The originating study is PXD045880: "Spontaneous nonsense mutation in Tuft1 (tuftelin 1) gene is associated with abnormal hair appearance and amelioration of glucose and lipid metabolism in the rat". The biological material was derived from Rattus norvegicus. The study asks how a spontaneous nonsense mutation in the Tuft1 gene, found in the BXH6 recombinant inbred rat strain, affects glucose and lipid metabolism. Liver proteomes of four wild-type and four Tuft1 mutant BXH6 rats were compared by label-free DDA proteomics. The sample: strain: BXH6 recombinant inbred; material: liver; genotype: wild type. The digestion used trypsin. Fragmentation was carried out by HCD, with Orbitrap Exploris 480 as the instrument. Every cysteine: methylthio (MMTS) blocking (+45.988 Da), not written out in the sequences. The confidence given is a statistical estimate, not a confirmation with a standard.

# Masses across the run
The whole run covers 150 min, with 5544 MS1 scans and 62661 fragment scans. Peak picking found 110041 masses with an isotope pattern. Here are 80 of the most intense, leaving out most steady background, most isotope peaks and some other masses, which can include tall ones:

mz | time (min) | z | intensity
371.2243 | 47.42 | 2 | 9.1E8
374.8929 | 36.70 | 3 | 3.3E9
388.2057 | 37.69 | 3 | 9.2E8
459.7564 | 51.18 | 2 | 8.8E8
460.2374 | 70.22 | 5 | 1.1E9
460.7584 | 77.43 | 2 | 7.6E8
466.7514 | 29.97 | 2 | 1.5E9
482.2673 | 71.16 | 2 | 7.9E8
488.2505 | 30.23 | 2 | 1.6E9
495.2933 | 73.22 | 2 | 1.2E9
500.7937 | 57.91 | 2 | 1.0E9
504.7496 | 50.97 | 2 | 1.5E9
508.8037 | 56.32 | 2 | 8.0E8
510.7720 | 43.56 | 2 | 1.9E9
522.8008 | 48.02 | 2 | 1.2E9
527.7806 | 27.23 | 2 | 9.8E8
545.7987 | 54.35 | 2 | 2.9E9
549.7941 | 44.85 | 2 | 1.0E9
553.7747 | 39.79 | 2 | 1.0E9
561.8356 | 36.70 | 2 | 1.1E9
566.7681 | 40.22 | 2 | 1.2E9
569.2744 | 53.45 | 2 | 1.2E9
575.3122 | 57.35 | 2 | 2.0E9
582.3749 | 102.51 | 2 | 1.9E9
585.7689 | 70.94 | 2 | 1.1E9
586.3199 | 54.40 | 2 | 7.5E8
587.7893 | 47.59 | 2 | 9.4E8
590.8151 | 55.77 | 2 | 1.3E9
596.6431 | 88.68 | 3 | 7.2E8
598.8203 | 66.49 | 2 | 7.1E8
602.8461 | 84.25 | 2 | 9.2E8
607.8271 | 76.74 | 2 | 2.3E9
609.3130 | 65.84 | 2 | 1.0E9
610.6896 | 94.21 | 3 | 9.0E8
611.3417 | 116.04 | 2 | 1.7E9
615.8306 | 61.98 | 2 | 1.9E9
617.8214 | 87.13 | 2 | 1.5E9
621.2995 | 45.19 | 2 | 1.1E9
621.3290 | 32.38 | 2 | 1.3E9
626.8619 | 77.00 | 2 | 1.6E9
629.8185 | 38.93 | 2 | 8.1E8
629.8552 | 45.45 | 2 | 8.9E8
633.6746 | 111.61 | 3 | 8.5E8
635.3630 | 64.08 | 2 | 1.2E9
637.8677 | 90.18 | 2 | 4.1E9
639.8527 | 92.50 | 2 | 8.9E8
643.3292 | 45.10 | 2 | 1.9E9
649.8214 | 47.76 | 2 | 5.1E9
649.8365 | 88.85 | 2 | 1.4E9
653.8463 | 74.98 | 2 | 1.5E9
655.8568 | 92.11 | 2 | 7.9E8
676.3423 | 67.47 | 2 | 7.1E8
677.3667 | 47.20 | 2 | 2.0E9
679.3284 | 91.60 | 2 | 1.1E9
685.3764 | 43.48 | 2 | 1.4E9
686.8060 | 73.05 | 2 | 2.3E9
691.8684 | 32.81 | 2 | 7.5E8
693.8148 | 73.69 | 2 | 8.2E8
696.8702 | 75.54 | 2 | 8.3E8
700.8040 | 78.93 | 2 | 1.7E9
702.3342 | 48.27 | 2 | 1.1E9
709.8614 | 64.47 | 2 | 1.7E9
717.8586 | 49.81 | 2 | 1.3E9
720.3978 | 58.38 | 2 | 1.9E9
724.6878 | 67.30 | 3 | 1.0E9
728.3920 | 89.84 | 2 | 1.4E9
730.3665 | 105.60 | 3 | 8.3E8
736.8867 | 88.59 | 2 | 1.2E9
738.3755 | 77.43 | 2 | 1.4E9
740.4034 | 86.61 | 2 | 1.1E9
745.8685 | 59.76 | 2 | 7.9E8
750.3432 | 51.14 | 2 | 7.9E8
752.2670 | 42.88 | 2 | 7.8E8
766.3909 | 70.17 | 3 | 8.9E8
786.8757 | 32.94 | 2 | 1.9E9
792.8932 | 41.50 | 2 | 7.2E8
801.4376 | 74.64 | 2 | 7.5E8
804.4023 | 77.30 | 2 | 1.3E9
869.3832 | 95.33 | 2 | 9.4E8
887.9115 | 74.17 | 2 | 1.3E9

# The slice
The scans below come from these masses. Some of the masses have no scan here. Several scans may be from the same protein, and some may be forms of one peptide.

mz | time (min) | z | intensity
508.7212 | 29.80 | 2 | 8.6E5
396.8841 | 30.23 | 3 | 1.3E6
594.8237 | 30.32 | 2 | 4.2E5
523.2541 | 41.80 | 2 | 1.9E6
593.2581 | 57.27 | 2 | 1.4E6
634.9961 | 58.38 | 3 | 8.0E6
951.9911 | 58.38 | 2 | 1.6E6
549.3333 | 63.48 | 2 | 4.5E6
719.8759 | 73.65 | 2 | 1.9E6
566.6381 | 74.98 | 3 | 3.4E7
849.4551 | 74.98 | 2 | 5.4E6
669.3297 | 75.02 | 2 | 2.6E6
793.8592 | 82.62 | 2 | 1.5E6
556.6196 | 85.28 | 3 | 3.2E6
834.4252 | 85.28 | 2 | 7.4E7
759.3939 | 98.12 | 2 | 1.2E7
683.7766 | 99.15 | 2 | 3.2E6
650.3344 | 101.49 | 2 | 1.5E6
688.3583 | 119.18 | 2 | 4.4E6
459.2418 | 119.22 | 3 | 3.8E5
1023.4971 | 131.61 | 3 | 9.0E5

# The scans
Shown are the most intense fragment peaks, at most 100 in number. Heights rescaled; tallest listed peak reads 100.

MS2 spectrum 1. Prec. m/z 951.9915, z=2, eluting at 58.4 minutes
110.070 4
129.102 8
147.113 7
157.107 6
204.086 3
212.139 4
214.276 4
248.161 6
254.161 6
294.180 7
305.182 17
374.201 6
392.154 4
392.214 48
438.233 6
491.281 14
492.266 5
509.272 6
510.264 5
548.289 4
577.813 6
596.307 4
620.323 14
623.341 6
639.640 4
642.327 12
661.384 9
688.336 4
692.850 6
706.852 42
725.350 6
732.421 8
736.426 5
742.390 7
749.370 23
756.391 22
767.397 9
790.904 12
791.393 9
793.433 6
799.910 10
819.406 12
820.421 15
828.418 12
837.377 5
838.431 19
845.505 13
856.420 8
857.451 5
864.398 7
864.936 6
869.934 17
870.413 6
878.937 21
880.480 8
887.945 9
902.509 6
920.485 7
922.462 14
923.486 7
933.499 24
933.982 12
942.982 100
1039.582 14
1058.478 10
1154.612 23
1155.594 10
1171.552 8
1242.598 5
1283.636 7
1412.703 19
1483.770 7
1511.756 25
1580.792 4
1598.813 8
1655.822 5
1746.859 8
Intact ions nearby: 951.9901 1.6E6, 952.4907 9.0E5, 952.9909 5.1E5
Sequences that fit: {"RPFFIALGHDEEVSGTK": "99%"}
Source protein: N-fatty-acyl-amino acid synthase/hydrolase PM20D1 (Pm20d1, A6IC31)
Interpreted peaks:
110.070	immonium H
129.102	y1-H2O
147.113	y1
248.161	y2
254.161	b2
305.182	y3
374.201	y4-H2O
392.214	y4
491.281	y5
548.289	b4
577.813	b10^2
620.323	y6
642.327	b11^2
661.384	b5
706.852	b12^2
732.421	b6
749.370	y7
756.391	b13^2
790.904	b14-H2O^2
791.393	b14-NH3^2
799.910	b14^2
819.406	b15-H2O^2
828.418	b15^2
845.505	b7
864.398	y8
864.936	y16-H2O^2
869.934	b16-H2O^2
870.413	b16-NH3^2
878.937	b16^2
902.509	b8
942.982	p-H2O^2
1039.582	b9
1058.478	y10
1154.612	b10
1171.552	y11
1242.598	y12
1283.636	b11
1412.703	b12
1483.770	a13
1511.756	b13
1580.792	b14-H2O
1598.813	b14
1655.822	b15
1746.859	y16

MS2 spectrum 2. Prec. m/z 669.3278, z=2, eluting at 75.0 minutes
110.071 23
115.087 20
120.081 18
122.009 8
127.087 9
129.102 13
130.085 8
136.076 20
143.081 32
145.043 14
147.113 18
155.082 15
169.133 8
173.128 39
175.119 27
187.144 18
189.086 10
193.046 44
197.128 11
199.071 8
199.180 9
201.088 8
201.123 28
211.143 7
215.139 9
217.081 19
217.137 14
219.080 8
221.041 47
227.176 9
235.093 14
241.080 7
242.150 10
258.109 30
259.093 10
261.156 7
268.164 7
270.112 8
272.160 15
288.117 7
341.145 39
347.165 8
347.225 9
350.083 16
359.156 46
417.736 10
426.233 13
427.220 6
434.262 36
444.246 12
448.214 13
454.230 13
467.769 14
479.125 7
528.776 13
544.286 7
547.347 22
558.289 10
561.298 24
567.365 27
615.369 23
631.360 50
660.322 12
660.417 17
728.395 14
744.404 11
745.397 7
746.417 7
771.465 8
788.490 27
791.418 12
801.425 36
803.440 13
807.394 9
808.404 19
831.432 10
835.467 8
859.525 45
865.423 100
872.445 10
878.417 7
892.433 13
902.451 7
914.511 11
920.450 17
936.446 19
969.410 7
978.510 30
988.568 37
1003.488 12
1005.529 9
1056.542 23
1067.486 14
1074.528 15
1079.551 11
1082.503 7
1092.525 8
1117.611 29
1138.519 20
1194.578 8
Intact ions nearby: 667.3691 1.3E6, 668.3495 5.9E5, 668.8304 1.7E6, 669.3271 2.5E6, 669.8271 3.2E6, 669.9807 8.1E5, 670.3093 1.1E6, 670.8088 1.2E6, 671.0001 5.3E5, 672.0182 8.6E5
Sequences that fit: {"CAEEAQLISSLK": "99%"}
Source protein: Epidermal growth factor receptor pathway substrate 15 (Eps15, A0A8I5YC99)
Interpreted peaks:
122.009	a1
129.102	y1-H2O
130.085	y1-NH3
147.113	y1
193.046	a2
221.041	b2
347.225	y3
350.083	b3
434.262	y4
479.125	b4
547.347	y5
660.322	p-H2O^2
771.465	y7-NH3
788.490	y7
859.525	y8
988.568	y9
1117.611	y10

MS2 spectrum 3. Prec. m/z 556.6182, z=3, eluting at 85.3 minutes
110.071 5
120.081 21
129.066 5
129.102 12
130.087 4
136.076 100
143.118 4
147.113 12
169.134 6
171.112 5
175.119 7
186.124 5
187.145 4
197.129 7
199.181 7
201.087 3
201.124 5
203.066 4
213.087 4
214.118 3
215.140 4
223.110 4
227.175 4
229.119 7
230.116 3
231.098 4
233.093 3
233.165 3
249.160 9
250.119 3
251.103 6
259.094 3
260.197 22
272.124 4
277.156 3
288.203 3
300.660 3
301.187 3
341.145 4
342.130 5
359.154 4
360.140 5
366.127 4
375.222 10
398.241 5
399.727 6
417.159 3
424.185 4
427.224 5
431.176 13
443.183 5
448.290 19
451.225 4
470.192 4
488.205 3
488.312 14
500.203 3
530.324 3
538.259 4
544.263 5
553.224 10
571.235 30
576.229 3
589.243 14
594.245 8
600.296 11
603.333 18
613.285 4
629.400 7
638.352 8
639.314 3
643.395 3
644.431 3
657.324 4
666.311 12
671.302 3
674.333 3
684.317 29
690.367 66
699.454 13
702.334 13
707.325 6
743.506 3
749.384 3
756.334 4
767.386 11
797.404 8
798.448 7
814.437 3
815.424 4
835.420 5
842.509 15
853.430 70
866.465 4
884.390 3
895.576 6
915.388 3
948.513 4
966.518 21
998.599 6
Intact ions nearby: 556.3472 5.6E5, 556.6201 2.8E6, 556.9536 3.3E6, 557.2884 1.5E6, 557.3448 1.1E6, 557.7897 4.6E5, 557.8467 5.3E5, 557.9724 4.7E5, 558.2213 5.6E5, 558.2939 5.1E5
Sequences that fit: {"AGTEETILYSDIDLK": "99%"}
Source protein: Omega-amidase NIT2 (Nit2, Q497B0)
Interpreted peaks:
129.066	b2
129.102	y1-H2O
130.087	y1-NH3
136.076	immonium Y
147.113	y1
187.145	internal-TI-CO
197.129	internal-TI-H2O
199.181	internal-IL-CO
201.124	internal-DI-CO
203.066	internal-SD
213.087	internal-TE-H2O
215.140	internal-TI
223.110	internal-YS-CO
227.175	internal-IL
229.119	internal-DI
230.116	b3
231.098	internal-TE
233.093	internal-YS-H2O
249.160	internal-LY-CO
251.103	internal-YS
259.094	internal-EE
260.197	y2
277.156	internal-LY
341.145	b4-H2O
342.130	internal-TEE-H2O
359.154	b4
360.140	internal-TEE
366.127	internal-YSD
375.222	y3
417.159	internal-GTEE
427.224	y7^2
431.176	internal-SDID
470.192	b5-H2O
488.205	b5
488.312	y4
571.235	b6-H2O
589.243	b6
603.333	y5
674.333	a7
684.317	b7-H2O
690.367	y6
702.334	b7
797.404	b8-H2O
815.424	b8
835.420	y7-H2O
853.430	y7
948.513	y8-H2O
966.518	y8

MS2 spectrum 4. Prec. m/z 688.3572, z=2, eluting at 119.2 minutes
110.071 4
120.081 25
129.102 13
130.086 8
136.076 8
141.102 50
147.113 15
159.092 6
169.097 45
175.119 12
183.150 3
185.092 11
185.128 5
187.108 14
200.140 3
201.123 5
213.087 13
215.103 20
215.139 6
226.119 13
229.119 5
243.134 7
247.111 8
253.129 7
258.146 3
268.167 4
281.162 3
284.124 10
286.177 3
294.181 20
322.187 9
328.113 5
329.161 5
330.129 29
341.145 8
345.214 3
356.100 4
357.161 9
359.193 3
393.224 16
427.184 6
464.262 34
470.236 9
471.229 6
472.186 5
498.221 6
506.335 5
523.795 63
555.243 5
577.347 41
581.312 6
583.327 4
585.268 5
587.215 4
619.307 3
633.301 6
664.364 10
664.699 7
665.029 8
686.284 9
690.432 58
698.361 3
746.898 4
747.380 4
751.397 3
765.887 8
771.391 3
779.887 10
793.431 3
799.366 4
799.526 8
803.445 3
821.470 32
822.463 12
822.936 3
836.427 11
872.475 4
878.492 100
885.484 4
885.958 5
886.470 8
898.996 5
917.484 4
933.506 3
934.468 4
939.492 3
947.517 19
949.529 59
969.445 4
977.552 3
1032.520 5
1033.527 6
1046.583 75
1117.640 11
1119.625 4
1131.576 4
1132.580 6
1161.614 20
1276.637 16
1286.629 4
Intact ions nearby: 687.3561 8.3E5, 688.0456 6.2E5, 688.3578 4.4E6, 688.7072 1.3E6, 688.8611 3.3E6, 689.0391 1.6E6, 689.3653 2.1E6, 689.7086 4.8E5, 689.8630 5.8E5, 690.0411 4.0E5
Sequences that fit: {"VDDPAGMLLAAFR": "99%"}
Source protein: TAP binding protein (Tapbp, A0ABK0LGP5)
Interpreted peaks:
120.081	immonium F
141.102	internal-PA-CO
169.097	internal-PA
175.119	y1
185.092	internal-DP-CO
185.128	internal-LA
187.108	a2
213.087	internal-DP
215.103	b2
226.119	internal-PAG
284.124	internal-DPA
322.187	y2
328.113	internal-DDP
330.129	b3
341.145	internal-DPAG
357.161	internal-PAGM
393.224	y3
427.184	b4
464.262	y4
498.221	b5
523.795	y10^2
555.243	b6
577.347	y5
581.312	y11^2
583.327	internal-PAGMLL
686.284	b7
690.432	y6
799.366	b8
821.470	y7
878.492	y8
949.529	y9
1046.583	y10
1161.614	y11
1276.637	y12

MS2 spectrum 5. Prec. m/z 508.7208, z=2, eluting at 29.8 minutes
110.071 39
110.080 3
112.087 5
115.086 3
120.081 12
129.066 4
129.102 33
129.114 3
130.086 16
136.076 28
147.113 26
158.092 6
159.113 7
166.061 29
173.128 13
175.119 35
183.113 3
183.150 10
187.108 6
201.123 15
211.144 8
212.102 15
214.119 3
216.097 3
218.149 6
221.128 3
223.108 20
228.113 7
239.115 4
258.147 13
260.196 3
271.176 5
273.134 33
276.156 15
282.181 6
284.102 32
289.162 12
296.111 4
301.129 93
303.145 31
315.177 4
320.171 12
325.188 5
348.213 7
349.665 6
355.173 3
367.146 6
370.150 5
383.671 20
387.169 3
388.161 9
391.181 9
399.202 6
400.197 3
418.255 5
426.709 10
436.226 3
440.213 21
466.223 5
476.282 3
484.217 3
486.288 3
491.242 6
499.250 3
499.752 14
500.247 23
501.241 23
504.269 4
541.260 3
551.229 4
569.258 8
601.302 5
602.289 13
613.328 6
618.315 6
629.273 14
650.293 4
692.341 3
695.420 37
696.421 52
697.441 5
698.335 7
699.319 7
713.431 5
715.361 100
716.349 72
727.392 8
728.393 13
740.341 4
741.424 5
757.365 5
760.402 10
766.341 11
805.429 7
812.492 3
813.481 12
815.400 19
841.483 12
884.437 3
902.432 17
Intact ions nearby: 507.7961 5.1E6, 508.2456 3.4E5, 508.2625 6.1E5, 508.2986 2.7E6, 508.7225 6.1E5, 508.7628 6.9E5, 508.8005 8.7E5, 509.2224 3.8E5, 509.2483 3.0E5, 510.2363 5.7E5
Sequences that fit: {"SYHYVCAK": "99%"}
Source protein: PHD finger protein 11 (Phf11, Q5I0E2)
Interpreted peaks:
110.071	immonium H
129.102	y1-H2O
130.086	y1-NH3
136.076	immonium Y
147.113	y1
201.123	y2-NH3
218.149	y2
223.108	a2
367.146	y3
370.150	b3-H2O
383.671	y6^2
388.161	b3
551.229	b4
629.273	y5
650.293	b5
766.341	y6

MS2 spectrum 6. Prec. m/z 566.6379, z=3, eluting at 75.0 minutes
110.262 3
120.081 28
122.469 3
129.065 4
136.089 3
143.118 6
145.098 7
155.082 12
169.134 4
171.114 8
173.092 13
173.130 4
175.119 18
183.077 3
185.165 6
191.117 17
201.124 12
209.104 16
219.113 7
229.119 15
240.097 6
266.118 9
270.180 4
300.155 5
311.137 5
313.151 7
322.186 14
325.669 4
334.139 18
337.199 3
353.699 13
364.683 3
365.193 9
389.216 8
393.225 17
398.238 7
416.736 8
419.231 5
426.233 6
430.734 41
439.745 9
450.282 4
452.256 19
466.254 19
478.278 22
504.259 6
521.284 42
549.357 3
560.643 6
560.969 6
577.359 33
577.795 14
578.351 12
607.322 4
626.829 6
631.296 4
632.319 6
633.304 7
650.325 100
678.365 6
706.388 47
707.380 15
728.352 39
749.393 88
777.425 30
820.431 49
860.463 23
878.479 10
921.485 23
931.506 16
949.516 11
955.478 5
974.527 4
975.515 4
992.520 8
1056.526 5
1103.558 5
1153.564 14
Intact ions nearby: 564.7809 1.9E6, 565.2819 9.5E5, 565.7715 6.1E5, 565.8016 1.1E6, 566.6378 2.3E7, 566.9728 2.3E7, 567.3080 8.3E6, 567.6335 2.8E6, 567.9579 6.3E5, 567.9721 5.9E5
Sequences that fit: {"AHGVLVEATAVEQAFR": "99%"}
Source protein: Haloacid dehalogenase-like hydrolase domain-containing protein 3 (Hdhd3, A6J7V3)
Interpreted peaks:
120.081	immonium F
143.118	internal-AV-CO
145.098	internal-AT-CO
155.082	internal-AT-H2O
171.114	internal-AV
173.092	internal-AT
175.119	y1
201.124	internal-VE-CO
209.104	b2
229.119	internal-VE
270.180	internal-GVL
300.155	internal-VEA
322.186	y2
325.669	y5^2
337.199	a4
353.699	b7^2
365.193	b4
389.216	b8^2
393.225	y3
430.734	b9-H2O^2
439.745	b9^2
450.282	a5
466.254	b10-H2O^2
478.278	b5
504.259	y4-NH3
521.284	y4
560.643	p-H2O^3
560.969	p-NH3^3
632.319	y5-H2O
633.304	y5-NH3
650.325	y5
706.388	b7
749.393	y6
777.425	b8
820.431	y7
860.463	b9-H2O
878.479	b9
921.485	y8
931.506	b10-H2O
949.516	b10
992.520	y9
1103.558	y10-H2O
Probable co-eluting peptide: FADIVPTNIPHMTSR, charge 3, m/z 566.96; its peaks: b2 219.113, b3 334.139, y5 631.296, y6 728.352, y8 955.478, y9 1056.526

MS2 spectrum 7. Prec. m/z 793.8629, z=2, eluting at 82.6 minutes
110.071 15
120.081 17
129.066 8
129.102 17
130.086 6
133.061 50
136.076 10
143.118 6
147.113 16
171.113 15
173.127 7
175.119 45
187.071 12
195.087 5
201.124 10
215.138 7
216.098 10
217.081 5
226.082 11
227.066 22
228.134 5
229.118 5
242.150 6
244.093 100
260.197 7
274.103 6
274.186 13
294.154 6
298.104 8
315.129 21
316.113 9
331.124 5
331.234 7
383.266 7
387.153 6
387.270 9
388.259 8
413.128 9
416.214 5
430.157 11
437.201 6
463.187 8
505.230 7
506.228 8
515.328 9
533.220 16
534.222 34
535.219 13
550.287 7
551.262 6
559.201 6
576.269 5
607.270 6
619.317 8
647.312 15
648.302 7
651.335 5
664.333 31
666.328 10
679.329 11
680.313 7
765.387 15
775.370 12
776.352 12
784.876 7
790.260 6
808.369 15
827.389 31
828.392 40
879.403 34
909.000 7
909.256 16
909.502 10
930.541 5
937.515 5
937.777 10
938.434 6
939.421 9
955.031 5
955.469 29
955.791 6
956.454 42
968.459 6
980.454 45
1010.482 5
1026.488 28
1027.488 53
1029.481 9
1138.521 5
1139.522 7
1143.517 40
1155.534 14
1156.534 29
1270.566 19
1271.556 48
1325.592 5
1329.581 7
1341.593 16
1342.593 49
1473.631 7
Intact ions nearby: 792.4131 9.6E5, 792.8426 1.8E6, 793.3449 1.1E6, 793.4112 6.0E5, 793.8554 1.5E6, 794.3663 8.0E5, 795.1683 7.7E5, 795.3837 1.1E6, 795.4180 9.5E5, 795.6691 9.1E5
Sequences that fit: {"LGSGEYTAEELCIR": "99%"}
Source protein: Tyrosine-protein kinase (Jak1, A6JRN2)
Interpreted peaks:
136.076	immonium Y
143.118	a2
171.113	b2
175.119	y1
437.201	y3
550.287	y4
607.270	b6
679.329	y5
808.369	y6
879.403	y7
980.454	y8
1143.517	y9
1329.581	y11
1473.631	y13
Probable co-eluting peptide: DQADEAQYCQLVR, charge 2, m/z 792.84; its peaks: b2 244.093, y2 274.186, b3 315.129, y3 387.270, b4 430.157, y4 515.328, b5 559.201, y6 827.389, y8 1026.488, y9 1155.534, y11 1341.593

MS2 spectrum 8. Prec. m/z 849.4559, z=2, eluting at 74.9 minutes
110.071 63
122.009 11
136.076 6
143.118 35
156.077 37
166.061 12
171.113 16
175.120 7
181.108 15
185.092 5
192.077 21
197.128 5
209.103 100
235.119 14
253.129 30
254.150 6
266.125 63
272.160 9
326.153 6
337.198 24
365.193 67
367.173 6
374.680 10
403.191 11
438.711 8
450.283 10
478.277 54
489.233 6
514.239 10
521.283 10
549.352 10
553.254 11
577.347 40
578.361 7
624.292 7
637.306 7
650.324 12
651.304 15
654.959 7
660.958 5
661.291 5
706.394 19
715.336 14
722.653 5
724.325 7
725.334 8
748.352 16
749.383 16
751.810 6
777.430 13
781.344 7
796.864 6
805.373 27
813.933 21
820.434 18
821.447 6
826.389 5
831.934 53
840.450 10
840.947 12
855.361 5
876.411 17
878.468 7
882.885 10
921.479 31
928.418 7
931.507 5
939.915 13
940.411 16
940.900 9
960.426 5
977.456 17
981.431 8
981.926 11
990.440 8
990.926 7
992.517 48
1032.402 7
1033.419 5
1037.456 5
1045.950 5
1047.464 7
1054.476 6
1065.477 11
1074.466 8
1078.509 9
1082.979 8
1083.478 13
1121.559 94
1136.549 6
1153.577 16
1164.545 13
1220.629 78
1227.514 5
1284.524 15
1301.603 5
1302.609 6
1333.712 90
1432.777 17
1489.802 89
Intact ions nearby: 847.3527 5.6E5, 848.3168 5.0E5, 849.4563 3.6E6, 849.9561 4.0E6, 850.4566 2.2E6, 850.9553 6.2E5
The same neutral mass as scan 6, at another charge and at about the same time. The peaks in common include scan 6's b8, b9, y1, y4, y5, y7, y8 and y9.
Sequences that fit: {"AHGVLVEATAVEQAFR": "99%"}
Source protein: Haloacid dehalogenase-like hydrolase domain-containing protein 3 (Hdhd3, A6J7V3)
Interpreted peaks:
110.071	immonium H
143.118	internal-AV-CO
171.113	internal-AV
175.120	y1
181.108	a2
209.103	b2
254.150	internal-TAV-H2O
266.125	b3
272.160	internal-TAV
337.198	a4
365.193	b4
450.283	a5
478.277	b5
521.283	y4
549.352	a6
577.347	b6
650.324	y5
706.394	b7
777.430	b8
813.933	y15^2
820.434	y7
840.450	p-H2O^2
840.947	p-NH3^2
878.468	b9
921.479	y8
931.507	b10-H2O
992.517	y9
1121.559	y10
1220.629	y11
1333.712	y12
1432.777	y13
1489.802	y14

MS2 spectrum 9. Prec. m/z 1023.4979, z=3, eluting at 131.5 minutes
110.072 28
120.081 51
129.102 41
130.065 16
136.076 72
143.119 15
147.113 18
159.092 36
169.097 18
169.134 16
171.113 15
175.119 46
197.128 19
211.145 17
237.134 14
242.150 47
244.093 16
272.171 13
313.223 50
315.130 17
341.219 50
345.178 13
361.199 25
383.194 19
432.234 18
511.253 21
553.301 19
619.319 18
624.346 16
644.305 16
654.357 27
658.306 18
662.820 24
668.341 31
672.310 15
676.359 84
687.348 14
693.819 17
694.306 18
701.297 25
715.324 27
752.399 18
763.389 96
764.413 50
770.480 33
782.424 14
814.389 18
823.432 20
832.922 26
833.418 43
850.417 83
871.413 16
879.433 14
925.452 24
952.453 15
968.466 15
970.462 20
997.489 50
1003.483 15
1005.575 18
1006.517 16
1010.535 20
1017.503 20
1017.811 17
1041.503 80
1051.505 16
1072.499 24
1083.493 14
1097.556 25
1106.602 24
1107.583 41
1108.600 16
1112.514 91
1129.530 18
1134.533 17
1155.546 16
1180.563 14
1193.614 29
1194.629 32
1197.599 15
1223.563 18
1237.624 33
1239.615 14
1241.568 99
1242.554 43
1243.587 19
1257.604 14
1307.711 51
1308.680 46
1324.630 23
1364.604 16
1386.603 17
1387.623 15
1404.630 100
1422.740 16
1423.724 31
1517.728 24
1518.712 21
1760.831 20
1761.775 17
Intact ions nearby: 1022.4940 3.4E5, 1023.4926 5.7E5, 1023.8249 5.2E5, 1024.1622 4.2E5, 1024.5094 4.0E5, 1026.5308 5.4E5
Sequences that fit: {"LAGVPDAQAM(ox)APVADQLYEDFSSPFAWR": "90%"}
Source protein: Haloacid dehalogenase-like hydrolase domain-containing protein 3 (Hdhd3, A6J7V3)
Interpreted peaks:
120.081	immonium F
136.076	immonium Y
143.119	internal-VA-CO
159.092	immonium W
169.097	internal-AP
169.134	internal-VP-CO
171.113	internal-VA
175.119	y1
197.128	internal-VP
242.150	b3
244.093	internal-DQ
313.223	a4
315.130	internal-DAQ
341.219	b4
361.199	y2
383.194	internal-VPDA
432.234	y3
511.253	internal-PVADQ
553.301	b6
624.346	b7
676.359	y5
693.819	y11-H2O^2
694.306	y11-NH3^2
752.399	b8
763.389	y6
814.389	y13-H2O^2
823.432	b9
850.417	y7
952.453	b10-H2O
970.462	b10
997.489	y8
1017.503	p-H2O^3
1017.811	p-NH3^3
1041.503	b11
1112.514	y9
1223.563	y10-H2O
1237.624	b13
1241.568	y10
1308.680	b14
1364.604	y24^2
1386.603	y11-H2O
1404.630	y11
1517.728	y12

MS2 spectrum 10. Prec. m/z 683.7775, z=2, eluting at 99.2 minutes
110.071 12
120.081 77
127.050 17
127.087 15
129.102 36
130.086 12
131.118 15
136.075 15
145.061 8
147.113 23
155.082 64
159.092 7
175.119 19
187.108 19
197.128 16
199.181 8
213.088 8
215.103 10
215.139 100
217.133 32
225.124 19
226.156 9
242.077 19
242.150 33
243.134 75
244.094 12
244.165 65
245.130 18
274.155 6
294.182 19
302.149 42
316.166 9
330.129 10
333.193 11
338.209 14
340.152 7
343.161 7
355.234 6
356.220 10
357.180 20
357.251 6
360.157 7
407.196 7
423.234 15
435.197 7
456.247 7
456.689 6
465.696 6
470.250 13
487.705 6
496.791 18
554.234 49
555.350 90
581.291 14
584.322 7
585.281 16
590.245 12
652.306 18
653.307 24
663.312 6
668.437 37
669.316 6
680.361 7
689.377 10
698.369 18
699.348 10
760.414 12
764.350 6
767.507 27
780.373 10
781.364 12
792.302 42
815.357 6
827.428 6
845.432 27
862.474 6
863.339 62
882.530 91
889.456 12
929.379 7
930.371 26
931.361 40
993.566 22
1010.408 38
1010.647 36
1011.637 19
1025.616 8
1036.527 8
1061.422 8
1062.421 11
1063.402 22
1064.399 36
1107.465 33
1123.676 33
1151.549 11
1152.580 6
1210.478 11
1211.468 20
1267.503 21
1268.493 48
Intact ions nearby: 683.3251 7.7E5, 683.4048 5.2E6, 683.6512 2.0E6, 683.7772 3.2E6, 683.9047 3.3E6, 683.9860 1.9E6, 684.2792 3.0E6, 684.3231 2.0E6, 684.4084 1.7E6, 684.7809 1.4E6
Sequences that fit: {"GSDPFASDCFFK": "99%"}
Source protein: Epidermal growth factor receptor pathway substrate 15 (Eps15, A0A8I5YC99)
Interpreted peaks:
120.081	immonium F
127.050	b2-H2O
129.102	y1-H2O
130.086	y1-NH3
145.061	b2
147.113	y1
242.077	b3-H2O
294.182	y2
554.234	y9^2
590.245	y4
792.302	y6
863.339	y7
1010.408	y8
1107.465	y9

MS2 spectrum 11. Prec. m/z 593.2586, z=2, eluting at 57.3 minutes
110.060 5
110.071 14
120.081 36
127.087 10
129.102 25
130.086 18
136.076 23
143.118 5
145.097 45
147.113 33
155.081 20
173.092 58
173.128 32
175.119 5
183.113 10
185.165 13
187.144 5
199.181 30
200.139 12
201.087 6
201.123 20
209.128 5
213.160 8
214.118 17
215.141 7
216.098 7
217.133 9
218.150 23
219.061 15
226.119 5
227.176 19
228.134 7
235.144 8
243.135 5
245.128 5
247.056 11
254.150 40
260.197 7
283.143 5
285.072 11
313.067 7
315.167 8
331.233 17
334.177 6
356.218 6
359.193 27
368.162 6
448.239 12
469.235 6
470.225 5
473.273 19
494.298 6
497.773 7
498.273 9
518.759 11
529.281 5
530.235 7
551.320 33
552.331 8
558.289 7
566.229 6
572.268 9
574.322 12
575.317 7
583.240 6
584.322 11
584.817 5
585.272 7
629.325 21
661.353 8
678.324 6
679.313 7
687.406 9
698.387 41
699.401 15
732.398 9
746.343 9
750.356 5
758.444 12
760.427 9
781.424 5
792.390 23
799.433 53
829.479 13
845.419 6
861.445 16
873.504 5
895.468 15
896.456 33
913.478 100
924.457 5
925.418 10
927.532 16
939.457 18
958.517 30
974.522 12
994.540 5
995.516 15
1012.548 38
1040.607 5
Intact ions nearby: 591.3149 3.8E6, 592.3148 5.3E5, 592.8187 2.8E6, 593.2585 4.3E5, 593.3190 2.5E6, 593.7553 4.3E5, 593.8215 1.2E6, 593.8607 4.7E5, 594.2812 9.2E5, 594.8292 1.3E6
Sequences that fit: {"CPFYAAQPDK": "99%"}
Source protein: Heme oxygenase 2 (Hmox2, P23711)
Interpreted peaks:
120.081	immonium F
129.102	y1-H2O
130.086	y1-NH3
136.076	immonium Y
147.113	y1
219.061	a2
247.056	b2
315.167	y6^2
359.193	y3
518.759	y9^2
558.289	y5
629.325	y6
792.390	y7
939.457	y8
Probable co-eluting peptide: ATVNTFGYIAK, charge 2, m/z 592.82; its peaks: b2 173.092, y2 218.150, y3 331.233, y4 494.298, y5 551.320, y6 698.387, y7 799.433, y8 913.478, y9 1012.548

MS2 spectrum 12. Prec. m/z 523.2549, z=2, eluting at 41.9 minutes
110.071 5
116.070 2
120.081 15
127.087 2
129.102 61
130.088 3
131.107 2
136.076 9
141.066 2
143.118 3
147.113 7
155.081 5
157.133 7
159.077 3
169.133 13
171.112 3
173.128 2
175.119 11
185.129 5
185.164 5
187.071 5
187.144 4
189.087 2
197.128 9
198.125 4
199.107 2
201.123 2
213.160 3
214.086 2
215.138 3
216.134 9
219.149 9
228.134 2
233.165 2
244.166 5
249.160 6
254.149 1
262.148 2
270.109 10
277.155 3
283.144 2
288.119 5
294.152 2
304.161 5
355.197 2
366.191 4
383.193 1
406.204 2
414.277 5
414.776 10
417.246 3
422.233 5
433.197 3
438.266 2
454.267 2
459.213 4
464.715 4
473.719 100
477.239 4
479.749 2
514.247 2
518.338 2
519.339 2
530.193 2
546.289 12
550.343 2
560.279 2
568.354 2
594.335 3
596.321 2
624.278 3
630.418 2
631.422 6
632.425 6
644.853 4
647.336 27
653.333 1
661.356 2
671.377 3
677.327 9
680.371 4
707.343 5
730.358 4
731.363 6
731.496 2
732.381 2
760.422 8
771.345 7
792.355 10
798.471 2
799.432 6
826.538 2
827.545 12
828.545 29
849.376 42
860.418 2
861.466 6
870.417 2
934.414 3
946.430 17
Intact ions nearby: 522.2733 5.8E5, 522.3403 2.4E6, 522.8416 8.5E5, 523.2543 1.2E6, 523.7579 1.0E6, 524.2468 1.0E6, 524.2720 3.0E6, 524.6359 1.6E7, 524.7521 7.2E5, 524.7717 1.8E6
Sequences that fit: {"VPGDMEIER": "99%"}
Source protein: Cytoglobin (Cygb, Q921A4)
Interpreted peaks:
169.133	a2
175.119	y1
197.128	b2
254.149	b3
270.109	internal-PGD
304.161	y2
417.246	y3
464.715	y8-H2O^2
473.719	y8^2
514.247	p-H2O^2
530.193	internal-PGDME
546.289	y4
677.327	y5
792.355	y6
849.376	y7
946.430	y8

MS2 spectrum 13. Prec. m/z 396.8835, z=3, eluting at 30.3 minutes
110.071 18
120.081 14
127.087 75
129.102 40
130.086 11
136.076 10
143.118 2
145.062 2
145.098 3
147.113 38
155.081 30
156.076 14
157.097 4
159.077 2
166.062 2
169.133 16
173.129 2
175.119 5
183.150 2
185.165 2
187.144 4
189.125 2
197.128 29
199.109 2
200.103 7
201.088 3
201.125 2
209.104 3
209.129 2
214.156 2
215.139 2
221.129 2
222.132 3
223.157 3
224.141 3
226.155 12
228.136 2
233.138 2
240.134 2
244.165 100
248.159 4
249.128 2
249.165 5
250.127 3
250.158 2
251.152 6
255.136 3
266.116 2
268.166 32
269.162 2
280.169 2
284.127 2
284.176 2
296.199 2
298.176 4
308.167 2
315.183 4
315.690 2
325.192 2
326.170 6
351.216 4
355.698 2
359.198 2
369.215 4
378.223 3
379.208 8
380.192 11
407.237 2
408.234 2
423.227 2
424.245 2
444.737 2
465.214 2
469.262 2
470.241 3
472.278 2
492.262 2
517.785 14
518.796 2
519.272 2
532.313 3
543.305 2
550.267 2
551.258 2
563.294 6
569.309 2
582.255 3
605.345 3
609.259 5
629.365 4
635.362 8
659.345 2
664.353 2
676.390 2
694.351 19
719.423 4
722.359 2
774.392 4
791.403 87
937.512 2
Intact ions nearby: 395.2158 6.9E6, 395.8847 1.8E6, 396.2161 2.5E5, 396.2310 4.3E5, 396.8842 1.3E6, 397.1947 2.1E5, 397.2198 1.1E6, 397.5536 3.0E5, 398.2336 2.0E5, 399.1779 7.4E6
Sequences that fit: {"GPPPRPDLDPK": "95%"}
Source protein: TAP binding protein (Tapbp, A0ABK0LGP5)
Interpreted peaks:
127.087	a2
129.102	y1-H2O
130.086	y1-NH3
147.113	y1
155.081	b2
224.141	a3
226.155	y2-H2O
244.165	y2
326.170	internal-PDL
351.216	internal-PPR
469.262	y8^2
472.278	y4
517.785	y9^2
563.294	internal-PPRPD
694.351	internal-PRPDLD
937.512	y8

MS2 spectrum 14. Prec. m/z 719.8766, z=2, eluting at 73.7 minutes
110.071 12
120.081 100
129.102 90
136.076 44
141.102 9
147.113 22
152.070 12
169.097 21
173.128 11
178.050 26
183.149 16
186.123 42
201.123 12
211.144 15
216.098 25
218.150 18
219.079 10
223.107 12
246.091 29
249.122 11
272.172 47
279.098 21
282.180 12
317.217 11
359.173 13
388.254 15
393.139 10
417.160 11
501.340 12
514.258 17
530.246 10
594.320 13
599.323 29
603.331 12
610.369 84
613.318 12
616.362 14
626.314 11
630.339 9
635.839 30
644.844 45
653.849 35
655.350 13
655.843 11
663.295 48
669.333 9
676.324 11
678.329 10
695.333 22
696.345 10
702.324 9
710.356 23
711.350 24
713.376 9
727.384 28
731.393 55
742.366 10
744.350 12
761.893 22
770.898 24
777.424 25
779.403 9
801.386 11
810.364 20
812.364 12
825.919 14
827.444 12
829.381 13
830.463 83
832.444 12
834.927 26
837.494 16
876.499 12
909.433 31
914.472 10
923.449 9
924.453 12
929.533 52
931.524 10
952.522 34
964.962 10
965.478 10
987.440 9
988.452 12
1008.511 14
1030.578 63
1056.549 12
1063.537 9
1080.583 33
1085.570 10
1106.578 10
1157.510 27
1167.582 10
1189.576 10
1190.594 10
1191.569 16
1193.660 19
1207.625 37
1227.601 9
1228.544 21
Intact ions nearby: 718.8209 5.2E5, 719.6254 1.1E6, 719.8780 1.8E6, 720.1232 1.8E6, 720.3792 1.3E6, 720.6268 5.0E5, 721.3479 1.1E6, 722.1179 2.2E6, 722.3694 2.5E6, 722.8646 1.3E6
Sequences that fit: {"MNLQDNLPLQPR": "99%"}
Source protein: Pleckstrin homology-like domain, family B, member 2 (Phldb2, D4A779)
Interpreted peaks:
246.091	b2
272.172	y2
359.173	b3
610.369	y5
812.364	b7-NH3
829.381	b7
837.494	y7
952.522	y8
1080.583	y9
1167.582	b10
1193.660	y10

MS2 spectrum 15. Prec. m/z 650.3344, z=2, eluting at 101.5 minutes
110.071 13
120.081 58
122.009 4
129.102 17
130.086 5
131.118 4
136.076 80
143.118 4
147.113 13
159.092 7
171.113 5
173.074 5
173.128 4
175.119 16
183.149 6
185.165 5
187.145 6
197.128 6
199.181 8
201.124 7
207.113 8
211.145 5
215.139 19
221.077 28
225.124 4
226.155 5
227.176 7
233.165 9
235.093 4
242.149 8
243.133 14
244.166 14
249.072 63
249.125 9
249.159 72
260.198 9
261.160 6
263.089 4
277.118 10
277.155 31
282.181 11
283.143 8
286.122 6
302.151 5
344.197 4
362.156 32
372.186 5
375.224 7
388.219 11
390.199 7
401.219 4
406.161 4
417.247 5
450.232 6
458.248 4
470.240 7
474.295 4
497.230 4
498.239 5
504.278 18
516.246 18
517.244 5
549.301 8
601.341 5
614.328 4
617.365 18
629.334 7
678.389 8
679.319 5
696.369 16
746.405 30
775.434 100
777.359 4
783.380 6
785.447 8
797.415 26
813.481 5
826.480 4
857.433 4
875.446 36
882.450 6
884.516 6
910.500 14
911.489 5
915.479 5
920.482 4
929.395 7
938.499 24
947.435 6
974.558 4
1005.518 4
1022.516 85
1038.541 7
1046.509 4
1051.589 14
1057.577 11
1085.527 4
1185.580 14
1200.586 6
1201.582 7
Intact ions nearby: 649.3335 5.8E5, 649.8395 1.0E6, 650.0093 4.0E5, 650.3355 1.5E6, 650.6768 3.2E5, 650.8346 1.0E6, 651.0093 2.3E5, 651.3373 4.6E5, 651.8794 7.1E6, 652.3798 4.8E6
Sequences that fit: {"VCLYPGFVDLK": "90%"}
Source protein: Alpha-ketoglutarate-dependent dioxygenase alkB homolog 3 (Alkbh3, Q5XIC8)
Interpreted peaks:
120.081	immonium F
129.102	y1-H2O
130.086	y1-NH3
136.076	immonium Y
147.113	y1
221.077	a2
249.072	b2
260.198	y2
302.151	internal-PGF
362.156	b3
375.224	y3
388.219	y7^2
401.219	internal-PGFV
474.295	y4
516.246	internal-PGFVD
629.334	internal-PGFVDL
678.389	y6
775.434	y7
920.482	y8-H2O
938.499	y8
1051.589	y9
1200.586	y10
1201.582	y10 iso1

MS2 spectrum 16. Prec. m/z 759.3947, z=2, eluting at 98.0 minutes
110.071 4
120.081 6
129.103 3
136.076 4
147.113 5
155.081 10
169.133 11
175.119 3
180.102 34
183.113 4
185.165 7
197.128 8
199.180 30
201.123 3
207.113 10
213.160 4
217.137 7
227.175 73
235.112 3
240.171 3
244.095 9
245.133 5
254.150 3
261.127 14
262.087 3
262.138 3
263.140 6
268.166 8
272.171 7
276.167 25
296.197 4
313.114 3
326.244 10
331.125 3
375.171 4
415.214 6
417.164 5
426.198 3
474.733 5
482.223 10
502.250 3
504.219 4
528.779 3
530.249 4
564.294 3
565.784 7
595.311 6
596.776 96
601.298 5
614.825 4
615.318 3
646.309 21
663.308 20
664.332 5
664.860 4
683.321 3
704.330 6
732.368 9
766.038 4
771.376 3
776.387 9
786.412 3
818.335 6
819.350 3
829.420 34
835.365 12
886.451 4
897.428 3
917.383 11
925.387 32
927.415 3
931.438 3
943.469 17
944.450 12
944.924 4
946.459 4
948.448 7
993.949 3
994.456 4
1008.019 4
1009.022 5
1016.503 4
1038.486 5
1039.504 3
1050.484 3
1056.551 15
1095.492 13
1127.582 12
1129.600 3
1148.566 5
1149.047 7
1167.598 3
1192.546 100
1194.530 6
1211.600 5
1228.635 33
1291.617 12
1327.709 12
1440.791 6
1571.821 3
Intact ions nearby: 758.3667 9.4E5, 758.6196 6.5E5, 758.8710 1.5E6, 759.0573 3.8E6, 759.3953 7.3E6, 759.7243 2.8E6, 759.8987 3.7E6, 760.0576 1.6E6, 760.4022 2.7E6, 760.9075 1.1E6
Sequences that fit: {"IIVPGICIGNTDTR": "99%"}
Source protein: N-fatty-acyl-amino acid synthase/hydrolase PM20D1 (Pm20d1, A6IC31)
Interpreted peaks:
155.081	internal-PG
169.133	internal-VP-CO
175.119	y1
185.165	internal-IV-CO
197.128	internal-VP
199.180	a2
213.160	internal-IV
227.175	b2
254.150	internal-VPG
268.166	internal-PGI
276.167	y2
313.114	internal-NTD-H2O
326.244	b3
331.125	internal-NTD
417.164	internal-PGIC
530.249	internal-PGICI
596.776	y11^2
646.309	y12^2
663.308	y6
776.387	y7
925.387	y8
1095.492	y10
1192.546	y11
1291.617	y12

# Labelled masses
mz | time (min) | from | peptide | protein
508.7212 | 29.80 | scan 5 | SYHYVCAK | Phf11
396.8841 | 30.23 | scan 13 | GPPPRPDLDPK | Tapbp
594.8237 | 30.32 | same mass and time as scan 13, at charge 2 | GPPPRPDLDPK | Tapbp
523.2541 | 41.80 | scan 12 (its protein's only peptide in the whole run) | VPGDMEIER | Cygb (rests on one peptide)
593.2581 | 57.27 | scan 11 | CPFYAAQPDK | Hmox2
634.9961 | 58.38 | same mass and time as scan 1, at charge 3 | RPFFIALGHDEEVSGTK | Pm20d1
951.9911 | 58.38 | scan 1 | RPFFIALGHDEEVSGTK | Pm20d1
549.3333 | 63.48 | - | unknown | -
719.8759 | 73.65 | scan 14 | MNLQDNLPLQPR | Phldb2
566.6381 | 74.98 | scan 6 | AHGVLVEATAVEQAFR | Hdhd3
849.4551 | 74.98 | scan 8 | AHGVLVEATAVEQAFR | Hdhd3
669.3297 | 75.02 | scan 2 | CAEEAQLISSLK | Eps15
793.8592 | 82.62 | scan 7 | LGSGEYTAEELCIR | Jak1
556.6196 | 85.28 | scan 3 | AGTEETILYSDIDLK | Nit2
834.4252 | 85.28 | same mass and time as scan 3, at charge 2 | AGTEETILYSDIDLK | Nit2
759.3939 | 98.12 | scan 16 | IIVPGICIGNTDTR | Pm20d1
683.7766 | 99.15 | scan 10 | GSDPFASDCFFK | Eps15
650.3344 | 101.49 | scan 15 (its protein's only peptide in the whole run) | VCLYPGFVDLK | Alkbh3 (rests on one peptide)
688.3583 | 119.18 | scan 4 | VDDPAGMLLAAFR | Tapbp
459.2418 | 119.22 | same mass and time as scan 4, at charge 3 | VDDPAGMLLAAFR | Tapbp
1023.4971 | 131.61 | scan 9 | LAGVPDAQAM(ox)APVADQLYEDFSSPFAWR | Hdhd3

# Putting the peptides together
- Scans 1 and 16: 2 peptides of N-fatty-acyl-amino acid synthase/hydrolase PM20D1 (Pm20d1, A6IC31). These scans cover residues 181-197 and 426-439 of its 503 residues.
- Scans 2 and 10: 2 peptides of Epidermal growth factor receptor pathway substrate 15 (Eps15, A0A8I5YC99). These scans cover residues 455-466 and 685-696 of its 933 residues.
- Scans 4 and 13: 2 peptides of TAP binding protein (Tapbp, A0ABK0LGP5). These scans cover residues 105-115 and 120-132 of its 515 residues.
- Scans 6, 8 and 9: 2 peptides of Haloacid dehalogenase-like hydrolase domain-containing protein 3 (Hdhd3, A6J7V3). These scans cover residues 35-50 and 85-112 of its 251 residues.